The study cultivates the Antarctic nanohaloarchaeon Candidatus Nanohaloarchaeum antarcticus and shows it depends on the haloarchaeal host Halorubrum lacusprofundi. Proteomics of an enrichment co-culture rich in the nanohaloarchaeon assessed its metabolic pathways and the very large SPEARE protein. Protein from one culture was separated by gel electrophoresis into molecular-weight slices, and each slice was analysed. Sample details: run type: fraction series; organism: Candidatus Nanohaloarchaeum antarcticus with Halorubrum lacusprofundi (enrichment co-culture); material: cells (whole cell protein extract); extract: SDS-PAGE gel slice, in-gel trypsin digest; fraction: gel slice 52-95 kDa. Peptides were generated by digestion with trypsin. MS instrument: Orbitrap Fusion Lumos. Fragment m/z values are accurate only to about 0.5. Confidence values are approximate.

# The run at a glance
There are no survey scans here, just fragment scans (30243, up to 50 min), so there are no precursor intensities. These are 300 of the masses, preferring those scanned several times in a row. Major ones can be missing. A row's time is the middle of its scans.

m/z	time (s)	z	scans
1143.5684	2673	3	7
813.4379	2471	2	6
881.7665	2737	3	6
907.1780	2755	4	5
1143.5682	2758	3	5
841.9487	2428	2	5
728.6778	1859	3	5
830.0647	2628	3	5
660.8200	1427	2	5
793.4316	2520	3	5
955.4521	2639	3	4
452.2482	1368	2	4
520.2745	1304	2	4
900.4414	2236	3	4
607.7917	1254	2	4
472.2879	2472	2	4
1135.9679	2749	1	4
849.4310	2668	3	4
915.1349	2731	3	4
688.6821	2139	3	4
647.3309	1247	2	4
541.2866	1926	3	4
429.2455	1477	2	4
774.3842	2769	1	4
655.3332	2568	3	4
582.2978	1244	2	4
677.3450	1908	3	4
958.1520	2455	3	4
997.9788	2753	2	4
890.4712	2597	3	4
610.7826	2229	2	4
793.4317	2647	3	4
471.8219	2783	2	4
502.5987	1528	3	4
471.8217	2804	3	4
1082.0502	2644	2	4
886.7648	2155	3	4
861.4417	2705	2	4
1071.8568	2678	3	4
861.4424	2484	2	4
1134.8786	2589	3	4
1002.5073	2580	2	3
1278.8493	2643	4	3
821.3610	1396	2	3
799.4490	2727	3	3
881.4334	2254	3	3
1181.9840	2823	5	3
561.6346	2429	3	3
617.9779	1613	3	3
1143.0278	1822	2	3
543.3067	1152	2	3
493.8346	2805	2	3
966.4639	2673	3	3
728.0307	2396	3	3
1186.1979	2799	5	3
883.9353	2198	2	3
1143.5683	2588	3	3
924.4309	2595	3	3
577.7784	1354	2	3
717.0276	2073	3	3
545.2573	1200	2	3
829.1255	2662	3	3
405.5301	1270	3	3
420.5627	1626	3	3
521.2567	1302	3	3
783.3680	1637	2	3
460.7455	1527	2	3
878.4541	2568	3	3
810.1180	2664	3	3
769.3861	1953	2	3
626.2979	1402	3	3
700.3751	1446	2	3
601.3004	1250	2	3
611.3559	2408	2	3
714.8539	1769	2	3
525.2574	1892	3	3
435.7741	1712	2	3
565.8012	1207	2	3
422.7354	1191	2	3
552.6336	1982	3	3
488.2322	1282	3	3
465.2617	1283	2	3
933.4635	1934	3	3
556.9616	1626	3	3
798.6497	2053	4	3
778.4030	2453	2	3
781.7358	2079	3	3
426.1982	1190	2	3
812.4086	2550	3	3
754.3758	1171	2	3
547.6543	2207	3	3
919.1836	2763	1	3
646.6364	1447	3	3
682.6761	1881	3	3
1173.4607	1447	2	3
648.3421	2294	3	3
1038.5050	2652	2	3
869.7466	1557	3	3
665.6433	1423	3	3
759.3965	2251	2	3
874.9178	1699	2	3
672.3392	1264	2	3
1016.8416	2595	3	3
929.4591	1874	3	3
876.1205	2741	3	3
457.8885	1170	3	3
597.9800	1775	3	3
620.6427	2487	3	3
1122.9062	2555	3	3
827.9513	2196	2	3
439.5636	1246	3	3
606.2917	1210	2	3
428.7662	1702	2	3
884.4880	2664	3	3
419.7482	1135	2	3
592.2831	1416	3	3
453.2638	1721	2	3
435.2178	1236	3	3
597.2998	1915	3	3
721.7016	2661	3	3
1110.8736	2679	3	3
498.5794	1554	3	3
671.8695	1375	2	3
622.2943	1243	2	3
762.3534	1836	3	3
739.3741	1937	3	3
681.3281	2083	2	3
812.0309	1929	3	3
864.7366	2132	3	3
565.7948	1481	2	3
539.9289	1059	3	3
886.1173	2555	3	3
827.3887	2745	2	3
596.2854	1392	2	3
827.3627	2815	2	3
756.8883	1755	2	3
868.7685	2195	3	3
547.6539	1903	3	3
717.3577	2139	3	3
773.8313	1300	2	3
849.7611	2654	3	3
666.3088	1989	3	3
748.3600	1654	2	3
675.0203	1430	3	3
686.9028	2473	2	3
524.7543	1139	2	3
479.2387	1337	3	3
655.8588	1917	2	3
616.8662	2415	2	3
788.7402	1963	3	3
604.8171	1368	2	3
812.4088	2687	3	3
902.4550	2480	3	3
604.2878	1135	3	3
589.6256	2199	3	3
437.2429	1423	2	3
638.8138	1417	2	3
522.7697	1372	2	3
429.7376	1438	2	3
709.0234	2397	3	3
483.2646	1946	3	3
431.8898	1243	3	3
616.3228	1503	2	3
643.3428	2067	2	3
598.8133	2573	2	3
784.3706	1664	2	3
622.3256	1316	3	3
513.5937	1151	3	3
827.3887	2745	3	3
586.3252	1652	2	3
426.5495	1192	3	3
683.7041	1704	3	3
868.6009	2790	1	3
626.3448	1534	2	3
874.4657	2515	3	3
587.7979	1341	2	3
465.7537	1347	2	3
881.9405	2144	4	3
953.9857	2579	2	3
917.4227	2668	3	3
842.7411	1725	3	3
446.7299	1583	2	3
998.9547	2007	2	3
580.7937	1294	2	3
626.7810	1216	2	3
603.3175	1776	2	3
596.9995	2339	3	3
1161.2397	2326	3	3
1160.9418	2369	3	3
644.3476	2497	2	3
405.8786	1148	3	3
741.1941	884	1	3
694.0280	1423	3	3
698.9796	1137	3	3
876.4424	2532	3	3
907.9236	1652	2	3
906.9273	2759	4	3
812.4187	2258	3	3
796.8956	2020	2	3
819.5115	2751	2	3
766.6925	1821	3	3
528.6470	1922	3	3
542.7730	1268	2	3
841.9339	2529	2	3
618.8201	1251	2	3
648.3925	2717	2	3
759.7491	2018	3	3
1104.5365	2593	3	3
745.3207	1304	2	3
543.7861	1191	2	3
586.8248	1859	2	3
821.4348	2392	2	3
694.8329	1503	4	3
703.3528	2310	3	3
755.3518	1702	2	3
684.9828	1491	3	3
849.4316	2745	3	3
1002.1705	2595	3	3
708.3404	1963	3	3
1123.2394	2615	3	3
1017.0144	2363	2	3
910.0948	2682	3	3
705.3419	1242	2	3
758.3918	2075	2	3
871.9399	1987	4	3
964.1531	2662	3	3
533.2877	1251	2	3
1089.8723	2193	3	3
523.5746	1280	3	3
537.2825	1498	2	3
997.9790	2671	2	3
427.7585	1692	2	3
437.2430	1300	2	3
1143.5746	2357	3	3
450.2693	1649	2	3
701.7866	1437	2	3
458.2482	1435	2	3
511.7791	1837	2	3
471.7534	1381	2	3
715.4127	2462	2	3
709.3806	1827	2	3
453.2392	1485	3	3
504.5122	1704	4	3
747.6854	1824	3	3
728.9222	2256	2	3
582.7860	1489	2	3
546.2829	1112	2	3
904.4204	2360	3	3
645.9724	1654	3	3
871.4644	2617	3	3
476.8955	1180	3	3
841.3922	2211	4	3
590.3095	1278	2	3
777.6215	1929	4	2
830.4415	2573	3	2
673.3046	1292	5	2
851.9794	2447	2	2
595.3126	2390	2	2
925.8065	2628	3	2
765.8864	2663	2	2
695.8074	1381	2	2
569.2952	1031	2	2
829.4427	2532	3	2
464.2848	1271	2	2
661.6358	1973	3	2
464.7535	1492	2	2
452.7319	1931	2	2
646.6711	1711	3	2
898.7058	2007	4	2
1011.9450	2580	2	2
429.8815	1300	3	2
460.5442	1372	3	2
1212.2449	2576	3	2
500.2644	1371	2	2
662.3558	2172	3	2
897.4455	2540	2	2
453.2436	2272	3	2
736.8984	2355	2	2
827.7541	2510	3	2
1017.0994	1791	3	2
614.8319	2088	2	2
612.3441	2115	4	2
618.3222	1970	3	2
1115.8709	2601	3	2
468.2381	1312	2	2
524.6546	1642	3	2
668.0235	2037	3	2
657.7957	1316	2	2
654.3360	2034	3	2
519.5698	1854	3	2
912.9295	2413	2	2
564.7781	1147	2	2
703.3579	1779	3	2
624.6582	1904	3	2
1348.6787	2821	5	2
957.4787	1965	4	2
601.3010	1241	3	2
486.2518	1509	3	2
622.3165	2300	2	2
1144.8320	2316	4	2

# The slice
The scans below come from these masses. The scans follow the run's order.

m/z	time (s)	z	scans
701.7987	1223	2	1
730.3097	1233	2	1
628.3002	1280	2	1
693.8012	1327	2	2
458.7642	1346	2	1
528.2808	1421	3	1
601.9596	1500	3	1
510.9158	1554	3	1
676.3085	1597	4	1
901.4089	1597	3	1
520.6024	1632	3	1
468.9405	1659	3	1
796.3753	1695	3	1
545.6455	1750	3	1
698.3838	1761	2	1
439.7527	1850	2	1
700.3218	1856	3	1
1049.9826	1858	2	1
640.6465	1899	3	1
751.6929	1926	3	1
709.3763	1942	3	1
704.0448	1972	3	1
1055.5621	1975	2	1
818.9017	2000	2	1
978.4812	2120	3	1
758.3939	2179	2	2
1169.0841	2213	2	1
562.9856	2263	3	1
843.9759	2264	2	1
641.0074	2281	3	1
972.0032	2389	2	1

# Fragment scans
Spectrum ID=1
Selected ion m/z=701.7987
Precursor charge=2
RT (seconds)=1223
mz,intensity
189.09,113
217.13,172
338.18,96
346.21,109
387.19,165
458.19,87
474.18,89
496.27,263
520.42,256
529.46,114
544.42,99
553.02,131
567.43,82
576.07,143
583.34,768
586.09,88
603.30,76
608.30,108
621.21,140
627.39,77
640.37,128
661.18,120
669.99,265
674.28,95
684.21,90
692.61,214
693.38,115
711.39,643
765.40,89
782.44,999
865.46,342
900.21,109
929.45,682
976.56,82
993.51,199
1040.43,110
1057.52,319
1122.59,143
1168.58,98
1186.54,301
Plausible peptides:
1. SEEQM[+15.9949]AQSGTYR, probability 99%
Peaks accounted for:
- 782.44: y7
- 583.34: y5
- 929.45: y8
- 711.39: y6
- 1057.52: y9
- 1186.54: y10
- 496.27: y4
- 520.42: y9-H2O^2+
- 217.13: b2
- 621.21: b5
- 529.46: y9^2+
- 189.09: a2
- 1040.43: y9-NH3
- 346.21: b3
- 1168.58: y10-H2O
- 338.18: y2
- 674.28: b6-H2O
- 474.18: b4
- 765.40: y7-NH3
- 603.30: b5-H2O

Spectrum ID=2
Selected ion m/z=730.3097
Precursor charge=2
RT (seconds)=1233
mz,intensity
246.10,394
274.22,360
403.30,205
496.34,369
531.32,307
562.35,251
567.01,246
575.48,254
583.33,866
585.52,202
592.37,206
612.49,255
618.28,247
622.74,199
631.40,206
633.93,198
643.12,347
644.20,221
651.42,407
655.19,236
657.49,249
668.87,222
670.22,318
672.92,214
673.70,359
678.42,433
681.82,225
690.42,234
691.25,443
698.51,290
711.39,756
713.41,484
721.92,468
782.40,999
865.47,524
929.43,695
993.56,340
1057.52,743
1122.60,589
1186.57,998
Plausible peptides:
1. [+57.0215]-SEEQM[+15.9949]AQSGTYR, probability 40%
2. SE[+57.0215]EQM[+15.9949]AQSGTYR, probability 30%
The doubt is over which residue is modified.
Peaks accounted for (best match):
- 782.40: y7
- 1186.57: y10
- 583.33: y5
- 711.39: y6
- 1057.52: y9
- 929.43: y8
- 1122.60: b10
- 678.42: b5
- 246.10: a2
- 496.34: y4
- 274.22: b2
- 531.32: b4
- 403.30: b3

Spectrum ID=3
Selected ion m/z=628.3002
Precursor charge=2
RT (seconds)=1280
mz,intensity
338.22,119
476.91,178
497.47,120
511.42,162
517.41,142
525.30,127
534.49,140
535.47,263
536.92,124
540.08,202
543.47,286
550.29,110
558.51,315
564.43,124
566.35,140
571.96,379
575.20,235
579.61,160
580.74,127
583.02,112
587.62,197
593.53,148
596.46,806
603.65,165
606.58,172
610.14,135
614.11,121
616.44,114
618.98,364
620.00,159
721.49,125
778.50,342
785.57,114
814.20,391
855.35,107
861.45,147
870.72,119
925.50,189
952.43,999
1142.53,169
Plausible peptides:
1. IGC[+57.0215]M[+15.9949]GYSARPK, probability 95%
Peaks accounted for:
- 571.96: y10^2+
- 618.98: precursor-H2O^2+
- 778.50: y7
- 558.51: y5
- 543.47: y9^2+
- 925.50: y8
- 1142.53: y10
- 721.49: y6

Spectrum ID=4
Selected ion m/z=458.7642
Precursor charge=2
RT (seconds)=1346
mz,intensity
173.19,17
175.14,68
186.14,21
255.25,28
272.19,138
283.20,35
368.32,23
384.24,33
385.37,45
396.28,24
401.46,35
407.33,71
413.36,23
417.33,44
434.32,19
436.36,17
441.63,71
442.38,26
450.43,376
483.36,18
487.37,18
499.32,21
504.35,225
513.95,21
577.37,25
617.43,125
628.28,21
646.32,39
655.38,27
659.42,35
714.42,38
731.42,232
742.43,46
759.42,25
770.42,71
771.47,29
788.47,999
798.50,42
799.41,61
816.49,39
Plausible peptides:
1. KGNLSLER, probability 99%
Peaks accounted for:
- 788.47: y7
- 731.42: y6
- 504.35: y4
- 272.19: a3
- 617.43: y5
- 770.42: y7-H2O
- 175.14: y1
- 742.43: b7
- 417.33: y3
- 283.20: b3-NH3
- 396.28: b4-NH3
- 413.36: b4
- 186.14: b2
- 483.36: b5-NH3

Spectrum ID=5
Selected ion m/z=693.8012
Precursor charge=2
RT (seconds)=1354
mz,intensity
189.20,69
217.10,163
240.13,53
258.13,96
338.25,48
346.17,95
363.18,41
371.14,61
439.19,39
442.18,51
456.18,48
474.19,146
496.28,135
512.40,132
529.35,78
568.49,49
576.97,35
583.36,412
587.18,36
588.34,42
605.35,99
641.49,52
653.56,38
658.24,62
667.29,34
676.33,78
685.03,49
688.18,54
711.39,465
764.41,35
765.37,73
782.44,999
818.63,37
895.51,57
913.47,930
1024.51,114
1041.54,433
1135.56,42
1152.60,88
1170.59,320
Relative to scan 1, the neutral mass is about 16.00 Da lighter. The peaks in common include that scan's b2, b3, b4, y2, y4, y5, y6 and y7. Shifted by that mass: scan 1's b5 to 605.35, y8 to 913.47, y9 to 1041.54, y10 to 1170.59.
Plausible peptides:
1. SEEQMAQSGTYR, probability 99%
Peaks accounted for:
- 782.44: y7
- 913.47: y8
- 711.39: y6
- 1041.54: y9
- 583.36: y5
- 1170.59: y10
- 217.10: b2
- 474.19: b4
- 496.28: y4
- 512.40: y9-H2O^2+
- 1024.51: y9-NH3
- 605.35: b5
- 346.17: b3
- 1152.60: y10-H2O
- 676.33: b6
- 765.37: y7-NH3
- 189.20: a2
- 658.24: b6-H2O
- 895.51: y8-H2O
- 685.03: precursor-H2O^2+
- 338.25: y2
- 456.18: b4-H2O
- 588.34: b5-NH3
- 439.19: y3
- 587.18: b5-H2O
- 764.41: y7-H2O

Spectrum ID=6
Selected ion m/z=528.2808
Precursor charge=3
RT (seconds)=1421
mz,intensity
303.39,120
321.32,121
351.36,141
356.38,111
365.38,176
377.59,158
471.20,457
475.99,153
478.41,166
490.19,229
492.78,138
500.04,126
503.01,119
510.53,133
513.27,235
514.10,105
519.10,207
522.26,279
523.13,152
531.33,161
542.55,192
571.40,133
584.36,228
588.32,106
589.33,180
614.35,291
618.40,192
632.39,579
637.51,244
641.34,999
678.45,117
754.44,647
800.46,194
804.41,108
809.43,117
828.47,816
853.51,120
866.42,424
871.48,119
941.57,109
Plausible peptides: no peptide assigned

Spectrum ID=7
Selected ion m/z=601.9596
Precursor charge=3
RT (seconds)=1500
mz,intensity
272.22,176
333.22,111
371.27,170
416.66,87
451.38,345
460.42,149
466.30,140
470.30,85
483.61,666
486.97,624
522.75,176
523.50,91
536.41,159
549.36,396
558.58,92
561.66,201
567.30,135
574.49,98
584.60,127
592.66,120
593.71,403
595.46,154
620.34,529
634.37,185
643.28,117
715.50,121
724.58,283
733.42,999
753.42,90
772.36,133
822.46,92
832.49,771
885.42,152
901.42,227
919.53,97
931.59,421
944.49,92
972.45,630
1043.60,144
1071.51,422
Plausible peptides:
1. RHYADEEAVLATDGTR, probability 99%
Peaks accounted for:
- 733.42: y7
- 832.49: y8
- 972.45: b8
- 486.97: b8^2+
- 620.34: y6
- 1071.51: b9
- 549.36: y5
- 451.38: b7^2+
- 901.42: b7
- 536.41: b9^2+
- 772.36: b6
- 643.28: b5
- 333.22: y3
- 416.66: y8^2+

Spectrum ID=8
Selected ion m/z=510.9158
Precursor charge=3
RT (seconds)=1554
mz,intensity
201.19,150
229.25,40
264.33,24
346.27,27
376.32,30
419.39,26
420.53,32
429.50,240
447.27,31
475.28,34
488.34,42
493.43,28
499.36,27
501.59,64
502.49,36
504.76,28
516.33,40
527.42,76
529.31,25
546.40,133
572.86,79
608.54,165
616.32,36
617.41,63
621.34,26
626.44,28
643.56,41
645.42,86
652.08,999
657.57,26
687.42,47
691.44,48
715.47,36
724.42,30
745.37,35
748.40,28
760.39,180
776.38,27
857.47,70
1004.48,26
Plausible peptides:
1. DLSAARDDC[+57.0215]PAIAR, probability 90%
Peaks accounted for:
- 652.08: y12^2+
- 608.54: y11^2+
- 201.19: a2
- 572.86: y10^2+
- 527.42: y5
- 687.42: y6
- 1004.48: b9
- 264.33: y5^2+

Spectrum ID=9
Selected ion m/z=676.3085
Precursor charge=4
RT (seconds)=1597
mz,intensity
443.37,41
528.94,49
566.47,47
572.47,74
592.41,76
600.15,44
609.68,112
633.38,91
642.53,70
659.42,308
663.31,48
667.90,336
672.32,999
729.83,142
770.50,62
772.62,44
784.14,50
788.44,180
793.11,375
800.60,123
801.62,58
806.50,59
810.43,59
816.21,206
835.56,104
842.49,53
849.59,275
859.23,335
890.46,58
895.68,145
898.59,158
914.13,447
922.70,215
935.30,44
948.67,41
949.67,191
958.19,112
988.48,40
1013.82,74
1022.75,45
Plausible peptides:
1. QEEETREADRDIELEAESERPGN, probability 99%
Peaks accounted for:
- 659.42: y6
- 922.70: b15^2+
- 788.44: y7
- 729.83: y13^2+ or y19^3+
- 958.19: b16^2+
- 770.50: y7-H2O
- 842.49: y8-NH3
- 1022.75: b17^2+
- 443.37: y4
- 988.48: y9

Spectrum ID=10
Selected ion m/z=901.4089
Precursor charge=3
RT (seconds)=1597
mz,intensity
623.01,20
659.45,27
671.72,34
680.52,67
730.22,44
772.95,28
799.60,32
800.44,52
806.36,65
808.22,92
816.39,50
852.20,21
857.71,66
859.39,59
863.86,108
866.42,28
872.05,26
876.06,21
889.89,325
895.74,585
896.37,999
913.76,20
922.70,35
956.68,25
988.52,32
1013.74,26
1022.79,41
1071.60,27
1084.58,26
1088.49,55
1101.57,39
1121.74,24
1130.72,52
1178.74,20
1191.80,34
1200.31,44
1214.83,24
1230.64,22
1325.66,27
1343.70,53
Plausible peptides:
1. QEEETREADRDIELEAESERPGN, probability 90%
Peaks accounted for:
- 895.74: precursor-H2O^3+
- 808.22: y14^2+
- 680.52: b11^2+
- 859.39: y8
- 1088.49: b9
- 1343.70: y12
- 1130.72: b19^2+
- 1101.57: y10
- 988.52: y9
- 1325.66: y12-H2O
- 659.45: y6
- 1084.58: y10-NH3
- 1230.64: y11

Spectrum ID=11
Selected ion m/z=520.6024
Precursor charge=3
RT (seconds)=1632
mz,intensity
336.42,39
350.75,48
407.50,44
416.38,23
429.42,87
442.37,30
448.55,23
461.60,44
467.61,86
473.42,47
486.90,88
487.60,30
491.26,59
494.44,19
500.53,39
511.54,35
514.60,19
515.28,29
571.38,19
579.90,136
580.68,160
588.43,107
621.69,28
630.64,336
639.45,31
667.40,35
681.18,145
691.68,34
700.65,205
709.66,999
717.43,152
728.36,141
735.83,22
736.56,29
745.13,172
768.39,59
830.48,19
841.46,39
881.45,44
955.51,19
Plausible peptides:
1. AAGTTWDADRVAVAR, probability 99%
Peaks accounted for:
- 709.66: y13^2+
- 630.64: y11^2+
- 745.13: y14^2+
- 681.18: y12^2+
- 579.90: y10^2+
- 588.43: b6
- 486.90: y9^2+
- 429.42: y8^2+
- 336.42: y6^2+
- 515.28: y5
- 416.38: y4

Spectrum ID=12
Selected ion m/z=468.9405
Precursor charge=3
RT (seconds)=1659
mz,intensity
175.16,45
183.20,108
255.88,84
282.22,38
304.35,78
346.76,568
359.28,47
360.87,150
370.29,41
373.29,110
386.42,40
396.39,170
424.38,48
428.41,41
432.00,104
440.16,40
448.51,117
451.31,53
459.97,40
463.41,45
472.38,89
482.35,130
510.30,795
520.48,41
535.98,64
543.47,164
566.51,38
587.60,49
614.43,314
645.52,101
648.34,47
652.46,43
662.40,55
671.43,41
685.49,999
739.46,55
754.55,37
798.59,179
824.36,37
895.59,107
Plausible peptides:
1. RSEHPIAAAILAR, probability 99%
Peaks accounted for:
- 685.49: y7
- 510.30: b4
- 614.43: y6
- 798.59: y8
- 396.39: b7^2+
- 543.47: y5
- 360.87: b6^2+
- 482.35: a4
- 448.51: y9^2+
- 373.29: b3
- 895.59: y9
- 432.00: b8^2+
- 472.38: y4
- 255.88: b4^2+
- 304.35: b5^2+
- 359.28: y3
- 175.16: y1

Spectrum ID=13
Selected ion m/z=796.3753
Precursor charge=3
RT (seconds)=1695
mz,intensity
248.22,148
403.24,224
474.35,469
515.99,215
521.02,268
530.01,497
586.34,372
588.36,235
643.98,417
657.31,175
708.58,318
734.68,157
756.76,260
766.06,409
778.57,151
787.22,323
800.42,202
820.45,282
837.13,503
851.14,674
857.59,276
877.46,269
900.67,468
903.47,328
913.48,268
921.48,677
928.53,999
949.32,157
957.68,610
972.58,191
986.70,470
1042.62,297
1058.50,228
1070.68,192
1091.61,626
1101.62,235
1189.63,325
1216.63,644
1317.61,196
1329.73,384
Plausible peptides:
1. GARGEDAYTHLDEDGLVNPETK, probability 99%
Peaks accounted for:
- 921.48: b9
- 851.14: b16^2+
- 1216.63: y11
- 957.68: b18^2+
- 530.01: b10^2+ or b15^3+
- 474.35: y4
- 900.67: b17^2+
- 643.98: b12^2+
- 766.06: b14^2+
- 1329.73: y12
- 586.34: b6 or b11^2+
- 903.47: b9-H2O
- 708.58: b13^2+
- 820.45: b8
- 857.59: y8
- 1101.62: y10
- 588.36: y5
- 1058.50: b10
- 800.42: y7
- 1070.68: b20^2+
- 972.58: y9
- 657.31: b7
- 248.22: y2

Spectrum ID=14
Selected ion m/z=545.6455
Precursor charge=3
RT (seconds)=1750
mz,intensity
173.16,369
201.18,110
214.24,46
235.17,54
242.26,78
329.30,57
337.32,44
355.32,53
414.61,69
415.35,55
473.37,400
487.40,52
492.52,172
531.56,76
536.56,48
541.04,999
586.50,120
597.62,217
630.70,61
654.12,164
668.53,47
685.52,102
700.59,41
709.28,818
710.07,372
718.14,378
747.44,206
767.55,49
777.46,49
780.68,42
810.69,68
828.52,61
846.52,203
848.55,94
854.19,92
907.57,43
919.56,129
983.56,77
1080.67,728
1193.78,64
Plausible peptides:
1. TVQIIPHVTDDIKR, probability 99%
Peaks accounted for:
- 541.04: y9^2+
- 1080.67: y9
- 718.14: y12^2+
- 173.16: a2
- 597.62: y10^2+
- 747.44: y6
- 846.52: y7
- 492.52: y8^2+
- 654.12: y11^2+
- 201.18: b2
- 983.56: y8
- 1193.78: y10
- 828.52: y7-H2O
- 329.30: b3
- 767.55: y13^2+

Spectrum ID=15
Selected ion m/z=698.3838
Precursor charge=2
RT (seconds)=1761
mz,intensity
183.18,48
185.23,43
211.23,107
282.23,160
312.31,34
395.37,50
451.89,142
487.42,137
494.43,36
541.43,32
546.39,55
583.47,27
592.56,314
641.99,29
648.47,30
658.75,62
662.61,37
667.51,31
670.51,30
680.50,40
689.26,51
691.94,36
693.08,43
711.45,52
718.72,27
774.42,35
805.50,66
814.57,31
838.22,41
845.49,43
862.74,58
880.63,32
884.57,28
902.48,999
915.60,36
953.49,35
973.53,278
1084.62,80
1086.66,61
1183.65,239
Plausible peptides:
1. LVPLAPGSDAGGSVR, probability 99%
Peaks accounted for:
- 902.48: y10
- 592.56: y13^2+
- 973.53: y11
- 1183.65: y13
- 282.23: a3
- 451.89: y10^2+
- 487.42: y11^2+
- 805.50: y9
- 1086.66: y12
- 546.39: y6
- 395.37: a4
- 185.23: a2
- 494.43: b5
- 648.47: b7
- 641.99: y14^2+
- 884.57: y10-H2O

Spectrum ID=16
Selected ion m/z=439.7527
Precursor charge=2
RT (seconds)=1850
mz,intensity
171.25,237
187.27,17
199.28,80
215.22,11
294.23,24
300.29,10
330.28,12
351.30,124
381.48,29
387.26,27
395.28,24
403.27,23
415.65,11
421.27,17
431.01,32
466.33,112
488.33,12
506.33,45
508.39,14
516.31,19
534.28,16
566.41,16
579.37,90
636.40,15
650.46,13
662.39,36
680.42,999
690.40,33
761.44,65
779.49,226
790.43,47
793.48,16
Plausible peptides:
1. VVTLDGFK, probability 99%
Peaks accounted for:
- 680.42: y6
- 171.25: a2
- 779.49: y7
- 351.30: y3
- 466.33: y4
- 579.37: y5
- 199.28: b2
- 761.44: y7-H2O
- 662.39: y6-H2O
- 431.01: precursor-H2O^2+
- 294.23: y2
- 395.28: b4-H2O

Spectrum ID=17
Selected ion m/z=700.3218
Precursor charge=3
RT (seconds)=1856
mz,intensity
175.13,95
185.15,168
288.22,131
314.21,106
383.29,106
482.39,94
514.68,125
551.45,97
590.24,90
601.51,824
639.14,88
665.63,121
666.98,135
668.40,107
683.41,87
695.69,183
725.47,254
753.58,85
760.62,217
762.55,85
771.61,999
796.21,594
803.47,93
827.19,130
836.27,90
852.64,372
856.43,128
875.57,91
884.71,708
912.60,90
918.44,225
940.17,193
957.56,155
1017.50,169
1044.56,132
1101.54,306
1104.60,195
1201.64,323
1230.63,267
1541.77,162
Plausible peptides:
1. TTEPEPDVEGSTMGWVAHR, probability 99%
Peaks accounted for:
- 771.61: y14^2+
- 884.71: y16^2+
- 1101.54: y10
- 1230.63: y11
- 725.47: y6
- 940.17: y17-H2O^2+
- 185.15: b2-H2O
- 1541.77: y14
- 957.56: y8
- 666.98: y18^3+
- 1044.56: y9
- 856.43: y7
- 665.63: y12^2+
- 668.40: y5
- 314.21: b3-H2O
- 383.29: y3
- 551.45: y10^2+
- 175.13: y1
- 482.39: y4
- 875.57: y16-H2O^2+
- 836.27: y15^2+
- 590.24: y16^3+
- 762.55: y14-H2O^2+

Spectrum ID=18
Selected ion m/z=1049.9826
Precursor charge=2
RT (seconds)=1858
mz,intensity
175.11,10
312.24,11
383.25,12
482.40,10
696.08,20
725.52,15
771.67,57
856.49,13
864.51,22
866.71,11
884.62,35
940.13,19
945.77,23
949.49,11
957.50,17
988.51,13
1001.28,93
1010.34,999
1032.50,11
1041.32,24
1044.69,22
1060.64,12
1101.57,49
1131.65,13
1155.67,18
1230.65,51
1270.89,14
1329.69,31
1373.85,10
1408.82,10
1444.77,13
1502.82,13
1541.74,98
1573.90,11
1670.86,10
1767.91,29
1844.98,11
The same neutral mass as scan 17, at another charge and at about the same time. Recurring here: scan 17's y7, y8, y9, y10, y11, y14, y14^2+ and y16^2+.
Plausible peptides:
1. TTEPEPDVEGSTMGWVAHR, probability 99%
Peaks accounted for:
- 1541.74: y14
- 771.67: y14^2+
- 1230.65: y11
- 1101.57: y10
- 884.62: y16^2+
- 1329.69: y12
- 1767.91: y16
- 1041.32: precursor-H2O^2+
- 1044.69: y9
- 957.50: y8
- 725.52: y6
- 856.49: y7
- 383.25: y3
- 312.24: y2
- 482.40: y4

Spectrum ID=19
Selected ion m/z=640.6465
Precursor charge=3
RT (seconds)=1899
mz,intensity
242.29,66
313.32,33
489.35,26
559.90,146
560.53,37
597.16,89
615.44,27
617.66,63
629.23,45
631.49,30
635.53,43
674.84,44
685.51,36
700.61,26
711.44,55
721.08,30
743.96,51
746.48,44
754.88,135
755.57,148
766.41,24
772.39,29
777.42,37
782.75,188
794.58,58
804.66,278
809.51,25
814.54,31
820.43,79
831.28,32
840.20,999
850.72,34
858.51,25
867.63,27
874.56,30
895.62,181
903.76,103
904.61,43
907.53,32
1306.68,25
Plausible peptides:
1. LQAVC[+57.0215]DDFRAELETPR, probability 99%
Peaks accounted for:
- 840.20: y14^2+
- 804.66: y13^2+
- 559.90: y9^2+
- 754.88: y12^2+
- 903.76: y15^2+
- 597.16: y15-H2O^3+
- 242.29: b2
- 617.66: y10^2+
- 674.84: y11^2+
- 313.32: b3
- 615.44: y5

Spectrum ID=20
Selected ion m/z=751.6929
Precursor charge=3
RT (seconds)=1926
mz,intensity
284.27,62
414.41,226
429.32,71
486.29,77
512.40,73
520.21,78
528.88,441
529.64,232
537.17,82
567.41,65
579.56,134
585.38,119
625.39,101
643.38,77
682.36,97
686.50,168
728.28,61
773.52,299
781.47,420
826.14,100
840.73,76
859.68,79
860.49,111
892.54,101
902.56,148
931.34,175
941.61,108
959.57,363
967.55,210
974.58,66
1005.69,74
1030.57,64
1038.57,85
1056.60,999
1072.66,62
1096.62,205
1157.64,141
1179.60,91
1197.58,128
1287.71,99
Plausible peptides:
1. VGPDTDPVWETPGESGSQPGLK, probability 99%
Peaks accounted for:
- 1056.60: y11
- 528.88: y11^2+
- 781.47: b8
- 959.57: y10
- 773.52: y8
- 414.41: y4
- 967.55: b9
- 1096.62: b10
- 686.50: y7
- 902.56: y9
- 1157.64: y12
- 579.56: y12^2+
- 1197.58: b11
- 585.38: b6
- 941.61: y10-H2O
- 892.54: y17^2+
- 826.14: y16-H2O^2+
- 682.36: b7
- 1179.60: b11-H2O
- 1038.57: y11-H2O
- 567.41: b6-H2O

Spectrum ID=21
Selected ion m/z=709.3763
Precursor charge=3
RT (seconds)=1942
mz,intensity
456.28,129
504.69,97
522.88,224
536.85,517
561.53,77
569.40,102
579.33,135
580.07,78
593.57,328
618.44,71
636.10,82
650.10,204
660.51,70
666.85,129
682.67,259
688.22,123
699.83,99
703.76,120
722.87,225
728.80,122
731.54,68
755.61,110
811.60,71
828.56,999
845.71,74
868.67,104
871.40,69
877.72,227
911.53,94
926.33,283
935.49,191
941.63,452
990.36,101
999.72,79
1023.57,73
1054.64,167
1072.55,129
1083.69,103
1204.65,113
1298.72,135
Plausible peptides:
1. M[+15.9949]KDNITTDHIIPATADILK, probability 99%
Peaks accounted for:
- 828.56: y8
- 536.85: b9^2+
- 941.63: y9
- 593.57: b10^2+
- 926.33: y17^2+
- 877.72: b16^2+
- 650.10: b11^2+
- 935.49: b8
- 1054.64: y10
- 1298.72: b11
- 1072.55: b9
- 703.76: precursor-H2O^3+
- 868.67: y16^2+ or b16-H2O^2+
- 990.36: y18^2+ or b18^2+
- 618.44: b5
- 660.51: y6
- 731.54: y7

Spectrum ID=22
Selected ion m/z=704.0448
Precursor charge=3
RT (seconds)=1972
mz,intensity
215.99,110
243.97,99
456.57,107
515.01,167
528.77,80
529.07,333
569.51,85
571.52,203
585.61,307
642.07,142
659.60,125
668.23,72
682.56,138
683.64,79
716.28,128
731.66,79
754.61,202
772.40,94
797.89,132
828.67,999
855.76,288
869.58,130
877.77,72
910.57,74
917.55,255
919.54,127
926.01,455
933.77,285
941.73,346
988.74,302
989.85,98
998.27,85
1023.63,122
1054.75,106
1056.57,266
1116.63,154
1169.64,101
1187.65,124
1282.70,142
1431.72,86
Relative to scan 21, this peptide measures about 15.99 Da lighter. The peaks in common include scan 21's y7, y8, y9 and y10. Shifted by that mass, divided by the ion's charge: scan 21's b8 to 919.54, b9 to 1056.57, b9^2+ to 529.07, b10^2+ to 585.61, b11 to 1282.70.
Plausible peptides:
1. MKDNITTDHIIPATADILK, probability 99%
Peaks accounted for:
- 828.67: y8
- 926.01: y17^2+ or b17^2+
- 941.73: y9
- 529.07: b9^2+
- 585.61: b10^2+
- 1056.57: b9
- 642.07: b11^2+
- 1282.70: b11
- 869.58: b16^2+
- 919.54: b8
- 1054.75: y10
- 1169.64: b10
- 731.66: y7

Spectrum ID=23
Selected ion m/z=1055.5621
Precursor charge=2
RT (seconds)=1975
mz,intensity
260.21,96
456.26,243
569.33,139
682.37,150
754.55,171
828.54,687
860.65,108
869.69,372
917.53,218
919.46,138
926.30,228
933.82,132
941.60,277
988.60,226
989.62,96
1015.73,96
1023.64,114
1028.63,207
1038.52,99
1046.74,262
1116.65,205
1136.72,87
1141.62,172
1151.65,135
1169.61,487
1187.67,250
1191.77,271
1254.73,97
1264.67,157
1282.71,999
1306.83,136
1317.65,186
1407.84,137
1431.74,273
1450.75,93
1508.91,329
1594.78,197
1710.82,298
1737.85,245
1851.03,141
Same neutral mass as scan 22, in a different charge state and at about the same time. Shared peaks include that scan's b8, b10, b11, b16^2+, y8 and y9.
Plausible peptides:
1. MKDNITTDHIIPATADILK, probability 99%
Peaks accounted for:
- 1282.71: b11
- 828.54: y8
- 1169.61: b10
- 869.69: b16^2+
- 1508.91: y14
- 941.60: y9
- 1191.77: y11
- 1046.74: precursor-H2O^2+
- 1737.85: b16
- 926.30: y17^2+ or b17^2+
- 1141.62: a10
- 1264.67: b11-H2O
- 1851.03: y17 or b17
- 919.46: b8
- 1407.84: y13
- 1306.83: y12
- 1151.65: b10-H2O
- 1038.52: b9-H2O
- 1254.73: a11
- 260.21: b2 or y2
- 1450.75: b13

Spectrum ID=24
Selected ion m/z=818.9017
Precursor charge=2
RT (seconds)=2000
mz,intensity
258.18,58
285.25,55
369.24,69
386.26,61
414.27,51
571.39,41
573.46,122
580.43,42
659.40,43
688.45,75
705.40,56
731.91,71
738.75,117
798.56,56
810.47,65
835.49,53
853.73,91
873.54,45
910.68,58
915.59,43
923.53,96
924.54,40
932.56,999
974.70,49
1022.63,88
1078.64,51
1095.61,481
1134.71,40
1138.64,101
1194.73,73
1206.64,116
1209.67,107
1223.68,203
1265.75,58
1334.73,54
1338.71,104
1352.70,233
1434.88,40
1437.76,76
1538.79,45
Plausible peptides:
1. GVQEQYPFDVEAVR, probability 99%
Peaks accounted for:
- 932.56: y8
- 1095.61: y9
- 1352.70: y11
- 1223.68: y10
- 573.46: y5
- 1206.64: y10-NH3
- 386.26: a4
- 705.40: b6
- 285.25: b3
- 1334.73: y11-H2O
- 835.49: y7
- 414.27: b4
- 1078.64: y9-NH3
- 915.59: y8-NH3

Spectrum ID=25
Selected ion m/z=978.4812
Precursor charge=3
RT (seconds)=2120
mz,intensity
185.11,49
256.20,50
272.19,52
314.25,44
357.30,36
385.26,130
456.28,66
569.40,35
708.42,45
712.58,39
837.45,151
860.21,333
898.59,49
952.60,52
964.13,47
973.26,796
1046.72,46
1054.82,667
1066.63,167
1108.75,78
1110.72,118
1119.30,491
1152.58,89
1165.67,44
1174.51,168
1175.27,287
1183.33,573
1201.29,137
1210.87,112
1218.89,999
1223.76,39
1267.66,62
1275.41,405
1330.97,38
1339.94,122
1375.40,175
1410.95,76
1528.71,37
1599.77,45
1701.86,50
Plausible peptides:
1. IAAELAQEYPEPVVRDAEDELYQER, probability 99%
Peaks accounted for:
- 1218.89: y20^2+
- 973.26: y16^2+
- 1054.82: y17^2+
- 1183.33: y19^2+
- 1119.30: y18^2+
- 1275.41: y21^2+
- 860.21: y14^2+
- 1375.40: y23^2+
- 1174.51: y19-NH3^2+ or y19-H2O^2+
- 837.45: y6
- 385.26: b4
- 1339.94: y22^2+
- 1110.72: y18-NH3^2+
- 1152.58: y9
- 1410.95: y24^2+
- 1267.66: y10
- 952.60: y7
- 1701.86: y14-NH3
- 256.20: b3
- 185.11: b2
- 964.13: y16-H2O^2+
- 708.42: y5
- 712.58: y11^2+
- 357.30: a4
- 569.40: b6

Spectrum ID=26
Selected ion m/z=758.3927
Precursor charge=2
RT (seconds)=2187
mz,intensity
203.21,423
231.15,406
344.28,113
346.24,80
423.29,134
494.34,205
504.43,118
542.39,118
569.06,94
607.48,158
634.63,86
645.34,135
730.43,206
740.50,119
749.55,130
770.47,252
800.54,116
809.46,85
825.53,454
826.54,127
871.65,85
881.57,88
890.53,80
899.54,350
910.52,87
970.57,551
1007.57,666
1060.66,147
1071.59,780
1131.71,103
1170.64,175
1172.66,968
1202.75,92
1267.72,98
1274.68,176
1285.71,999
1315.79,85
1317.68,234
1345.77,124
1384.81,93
Plausible peptides:
1. MVLTTAEYLAFEK, probability 99%
Peaks accounted for:
- 1285.71: y11
- 1172.66: y10
- 1071.59: y9
- 970.57: y8
- 203.21: a2
- 231.15: b2
- 899.54: y7
- 770.47: y6
- 494.34: y4
- 607.48: y5
- 423.29: y3
- 749.55: precursor-H2O^2+
- 344.28: b3
- 1267.72: y11-H2O
- 1384.81: y12
- 881.57: y7-H2O or a8
- 634.63: y11-H2O^2+

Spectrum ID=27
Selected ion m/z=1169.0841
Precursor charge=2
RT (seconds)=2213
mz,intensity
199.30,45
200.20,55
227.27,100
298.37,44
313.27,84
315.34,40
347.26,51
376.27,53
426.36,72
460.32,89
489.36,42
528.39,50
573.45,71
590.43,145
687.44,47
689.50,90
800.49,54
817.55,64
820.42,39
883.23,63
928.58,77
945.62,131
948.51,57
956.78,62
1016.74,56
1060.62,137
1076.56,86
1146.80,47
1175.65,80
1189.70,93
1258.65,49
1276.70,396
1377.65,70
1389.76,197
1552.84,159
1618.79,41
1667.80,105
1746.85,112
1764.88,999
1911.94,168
Plausible peptides: none found

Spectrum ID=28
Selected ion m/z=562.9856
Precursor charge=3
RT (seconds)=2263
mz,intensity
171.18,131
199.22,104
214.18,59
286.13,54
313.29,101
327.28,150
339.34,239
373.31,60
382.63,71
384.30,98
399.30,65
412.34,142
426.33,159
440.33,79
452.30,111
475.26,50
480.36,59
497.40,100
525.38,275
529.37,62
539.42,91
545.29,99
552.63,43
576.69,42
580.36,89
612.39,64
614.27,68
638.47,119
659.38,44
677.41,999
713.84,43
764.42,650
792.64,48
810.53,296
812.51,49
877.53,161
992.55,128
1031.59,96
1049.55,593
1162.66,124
Plausible peptides:
1. VVGGVLIGDLSPQSAFK, probability 99%
Peaks accounted for:
- 677.41: y6
- 764.42: y7
- 1049.55: y10
- 810.53: b9
- 525.38: b6 or y10^2+
- 339.34: y6^2+ or b8-H2O^2+
- 877.53: y8
- 412.34: b5
- 171.18: a2
- 992.55: y9
- 1162.66: y11
- 638.47: b7
- 452.30: y4
- 199.22: b2
- 313.29: b4
- 545.29: b12-H2O^2+
- 384.30: a5
- 1031.59: y10-H2O
- 580.36: y5
- 659.38: y6-H2O

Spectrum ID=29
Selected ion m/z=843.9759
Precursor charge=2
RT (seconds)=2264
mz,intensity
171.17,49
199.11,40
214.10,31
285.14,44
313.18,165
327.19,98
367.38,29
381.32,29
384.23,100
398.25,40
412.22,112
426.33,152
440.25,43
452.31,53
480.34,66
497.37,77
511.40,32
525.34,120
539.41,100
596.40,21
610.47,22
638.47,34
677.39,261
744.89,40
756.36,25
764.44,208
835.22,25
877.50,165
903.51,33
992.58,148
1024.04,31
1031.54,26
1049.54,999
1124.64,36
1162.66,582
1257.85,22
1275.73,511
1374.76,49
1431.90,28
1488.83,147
The same neutral mass as scan 28, in a different charge state and at about the same time. Shared peaks include that scan's b5, b7, y4, y6, y7, y8, y10 and y11.
Plausible peptides:
1. VVGGVLIGDLSPQSAFK, probability 99%
Peaks accounted for:
- 1049.54: y10
- 1162.66: y11
- 1275.73: y12
- 677.39: y6
- 764.44: y7
- 313.18: b4
- 877.50: y8
- 992.58: y9 or b11-H2O
- 1488.83: y15
- 525.34: b6
- 412.22: b5
- 384.23: a5
- 497.37: a6
- 452.31: y4
- 1374.76: y13
- 171.17: a2
- 285.14: a4
- 199.11: b2
- 744.89: y15^2+
- 638.47: b7
- 1431.90: y14
- 1031.54: y10-H2O
- 835.22: precursor-H2O^2+
- 610.47: a7

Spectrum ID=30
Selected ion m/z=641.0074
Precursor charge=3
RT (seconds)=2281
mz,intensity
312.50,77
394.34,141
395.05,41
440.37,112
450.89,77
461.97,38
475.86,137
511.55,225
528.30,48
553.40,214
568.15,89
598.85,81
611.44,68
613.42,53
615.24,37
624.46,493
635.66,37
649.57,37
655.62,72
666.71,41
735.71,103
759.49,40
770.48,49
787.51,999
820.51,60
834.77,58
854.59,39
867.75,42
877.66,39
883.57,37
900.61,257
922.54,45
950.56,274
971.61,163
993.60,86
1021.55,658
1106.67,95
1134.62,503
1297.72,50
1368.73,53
Plausible peptides:
1. DAARPLYYALYALQHR, probability 99%
Peaks accounted for:
- 787.51: y6 or b7
- 1021.55: b9
- 1134.62: y9 or b10
- 624.46: y5 or b6
- 950.56: b8
- 900.61: y7
- 511.55: b9^2+
- 553.40: y4
- 971.61: y8
- 394.34: b7^2+ or y6^2+
- 475.86: b8^2+
- 440.37: y3
- 1106.67: a10
- 568.15: y9^2+ or b10^2+
- 993.60: a9
- 450.89: y7^2+
- 1368.73: b12
- 759.49: a7
- 883.57: y7-NH3

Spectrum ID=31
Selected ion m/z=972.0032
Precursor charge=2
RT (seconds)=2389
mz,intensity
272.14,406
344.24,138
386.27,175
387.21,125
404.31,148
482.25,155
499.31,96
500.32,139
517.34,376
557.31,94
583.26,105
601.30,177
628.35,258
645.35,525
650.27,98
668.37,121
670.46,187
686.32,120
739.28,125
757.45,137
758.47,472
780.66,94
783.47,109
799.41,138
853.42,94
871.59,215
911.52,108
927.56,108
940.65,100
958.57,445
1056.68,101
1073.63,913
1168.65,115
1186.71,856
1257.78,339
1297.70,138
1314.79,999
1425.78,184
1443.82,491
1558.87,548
Plausible peptides:
1. GVDLDEGALDSLIQLQEK, probability 98%
Peaks accounted for:
- 1314.79: y12
- 1073.63: y9
- 1186.71: y10
- 1558.87: y14
- 645.35: y5
- 1443.82: y13
- 758.47: y6
- 958.57: y8
- 272.14: b3
- 517.34: y4
- 1257.78: y11
- 628.35: y5-NH3
- 871.59: y7
- 1425.78: y13-H2O
- 601.30: a6
- 386.27: y3-H2O
- 482.25: b5-H2O
- 404.31: y3
- 500.32: b5
- 1297.70: y12-NH3
- 757.45: b8
- 739.28: b8-H2O
- 668.37: b7-H2O
- 686.32: b7
- 1056.68: y9-NH3
- 940.65: y8-H2O
- 499.31: y4-H2O

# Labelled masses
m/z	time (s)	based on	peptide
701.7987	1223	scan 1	SEEQM[+15.9949]AQSGTYR
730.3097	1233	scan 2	[+57.0215]-SEEQM[+15.9949]AQSGTYR (only a guess)
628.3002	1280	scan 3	IGC[+57.0215]M[+15.9949]GYSARPK
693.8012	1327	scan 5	SEEQMAQSGTYR
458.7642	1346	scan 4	KGNLSLER
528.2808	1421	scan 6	unassigned
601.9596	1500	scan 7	RHYADEEAVLATDGTR
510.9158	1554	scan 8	DLSAARDDC[+57.0215]PAIAR
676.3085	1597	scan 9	QEEETREADRDIELEAESERPGN
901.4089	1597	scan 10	QEEETREADRDIELEAESERPGN
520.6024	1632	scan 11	AAGTTWDADRVAVAR
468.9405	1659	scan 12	RSEHPIAAAILAR
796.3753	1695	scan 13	GARGEDAYTHLDEDGLVNPETK
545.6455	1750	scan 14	TVQIIPHVTDDIKR
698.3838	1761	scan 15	LVPLAPGSDAGGSVR
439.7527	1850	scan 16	VVTLDGFK
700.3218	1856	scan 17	TTEPEPDVEGSTMGWVAHR
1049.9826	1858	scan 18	TTEPEPDVEGSTMGWVAHR
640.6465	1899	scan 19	LQAVC[+57.0215]DDFRAELETPR
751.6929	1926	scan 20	VGPDTDPVWETPGESGSQPGLK
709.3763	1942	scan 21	M[+15.9949]KDNITTDHIIPATADILK
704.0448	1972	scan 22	MKDNITTDHIIPATADILK
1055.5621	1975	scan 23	MKDNITTDHIIPATADILK
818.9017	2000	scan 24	GVQEQYPFDVEAVR
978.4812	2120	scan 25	IAAELAQEYPEPVVRDAEDELYQER
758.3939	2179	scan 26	MVLTTAEYLAFEK
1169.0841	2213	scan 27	unassigned
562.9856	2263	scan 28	VVGGVLIGDLSPQSAFK
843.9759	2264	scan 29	VVGGVLIGDLSPQSAFK
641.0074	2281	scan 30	DAARPLYYALYALQHR
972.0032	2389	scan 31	GVDLDEGALDSLIQLQEK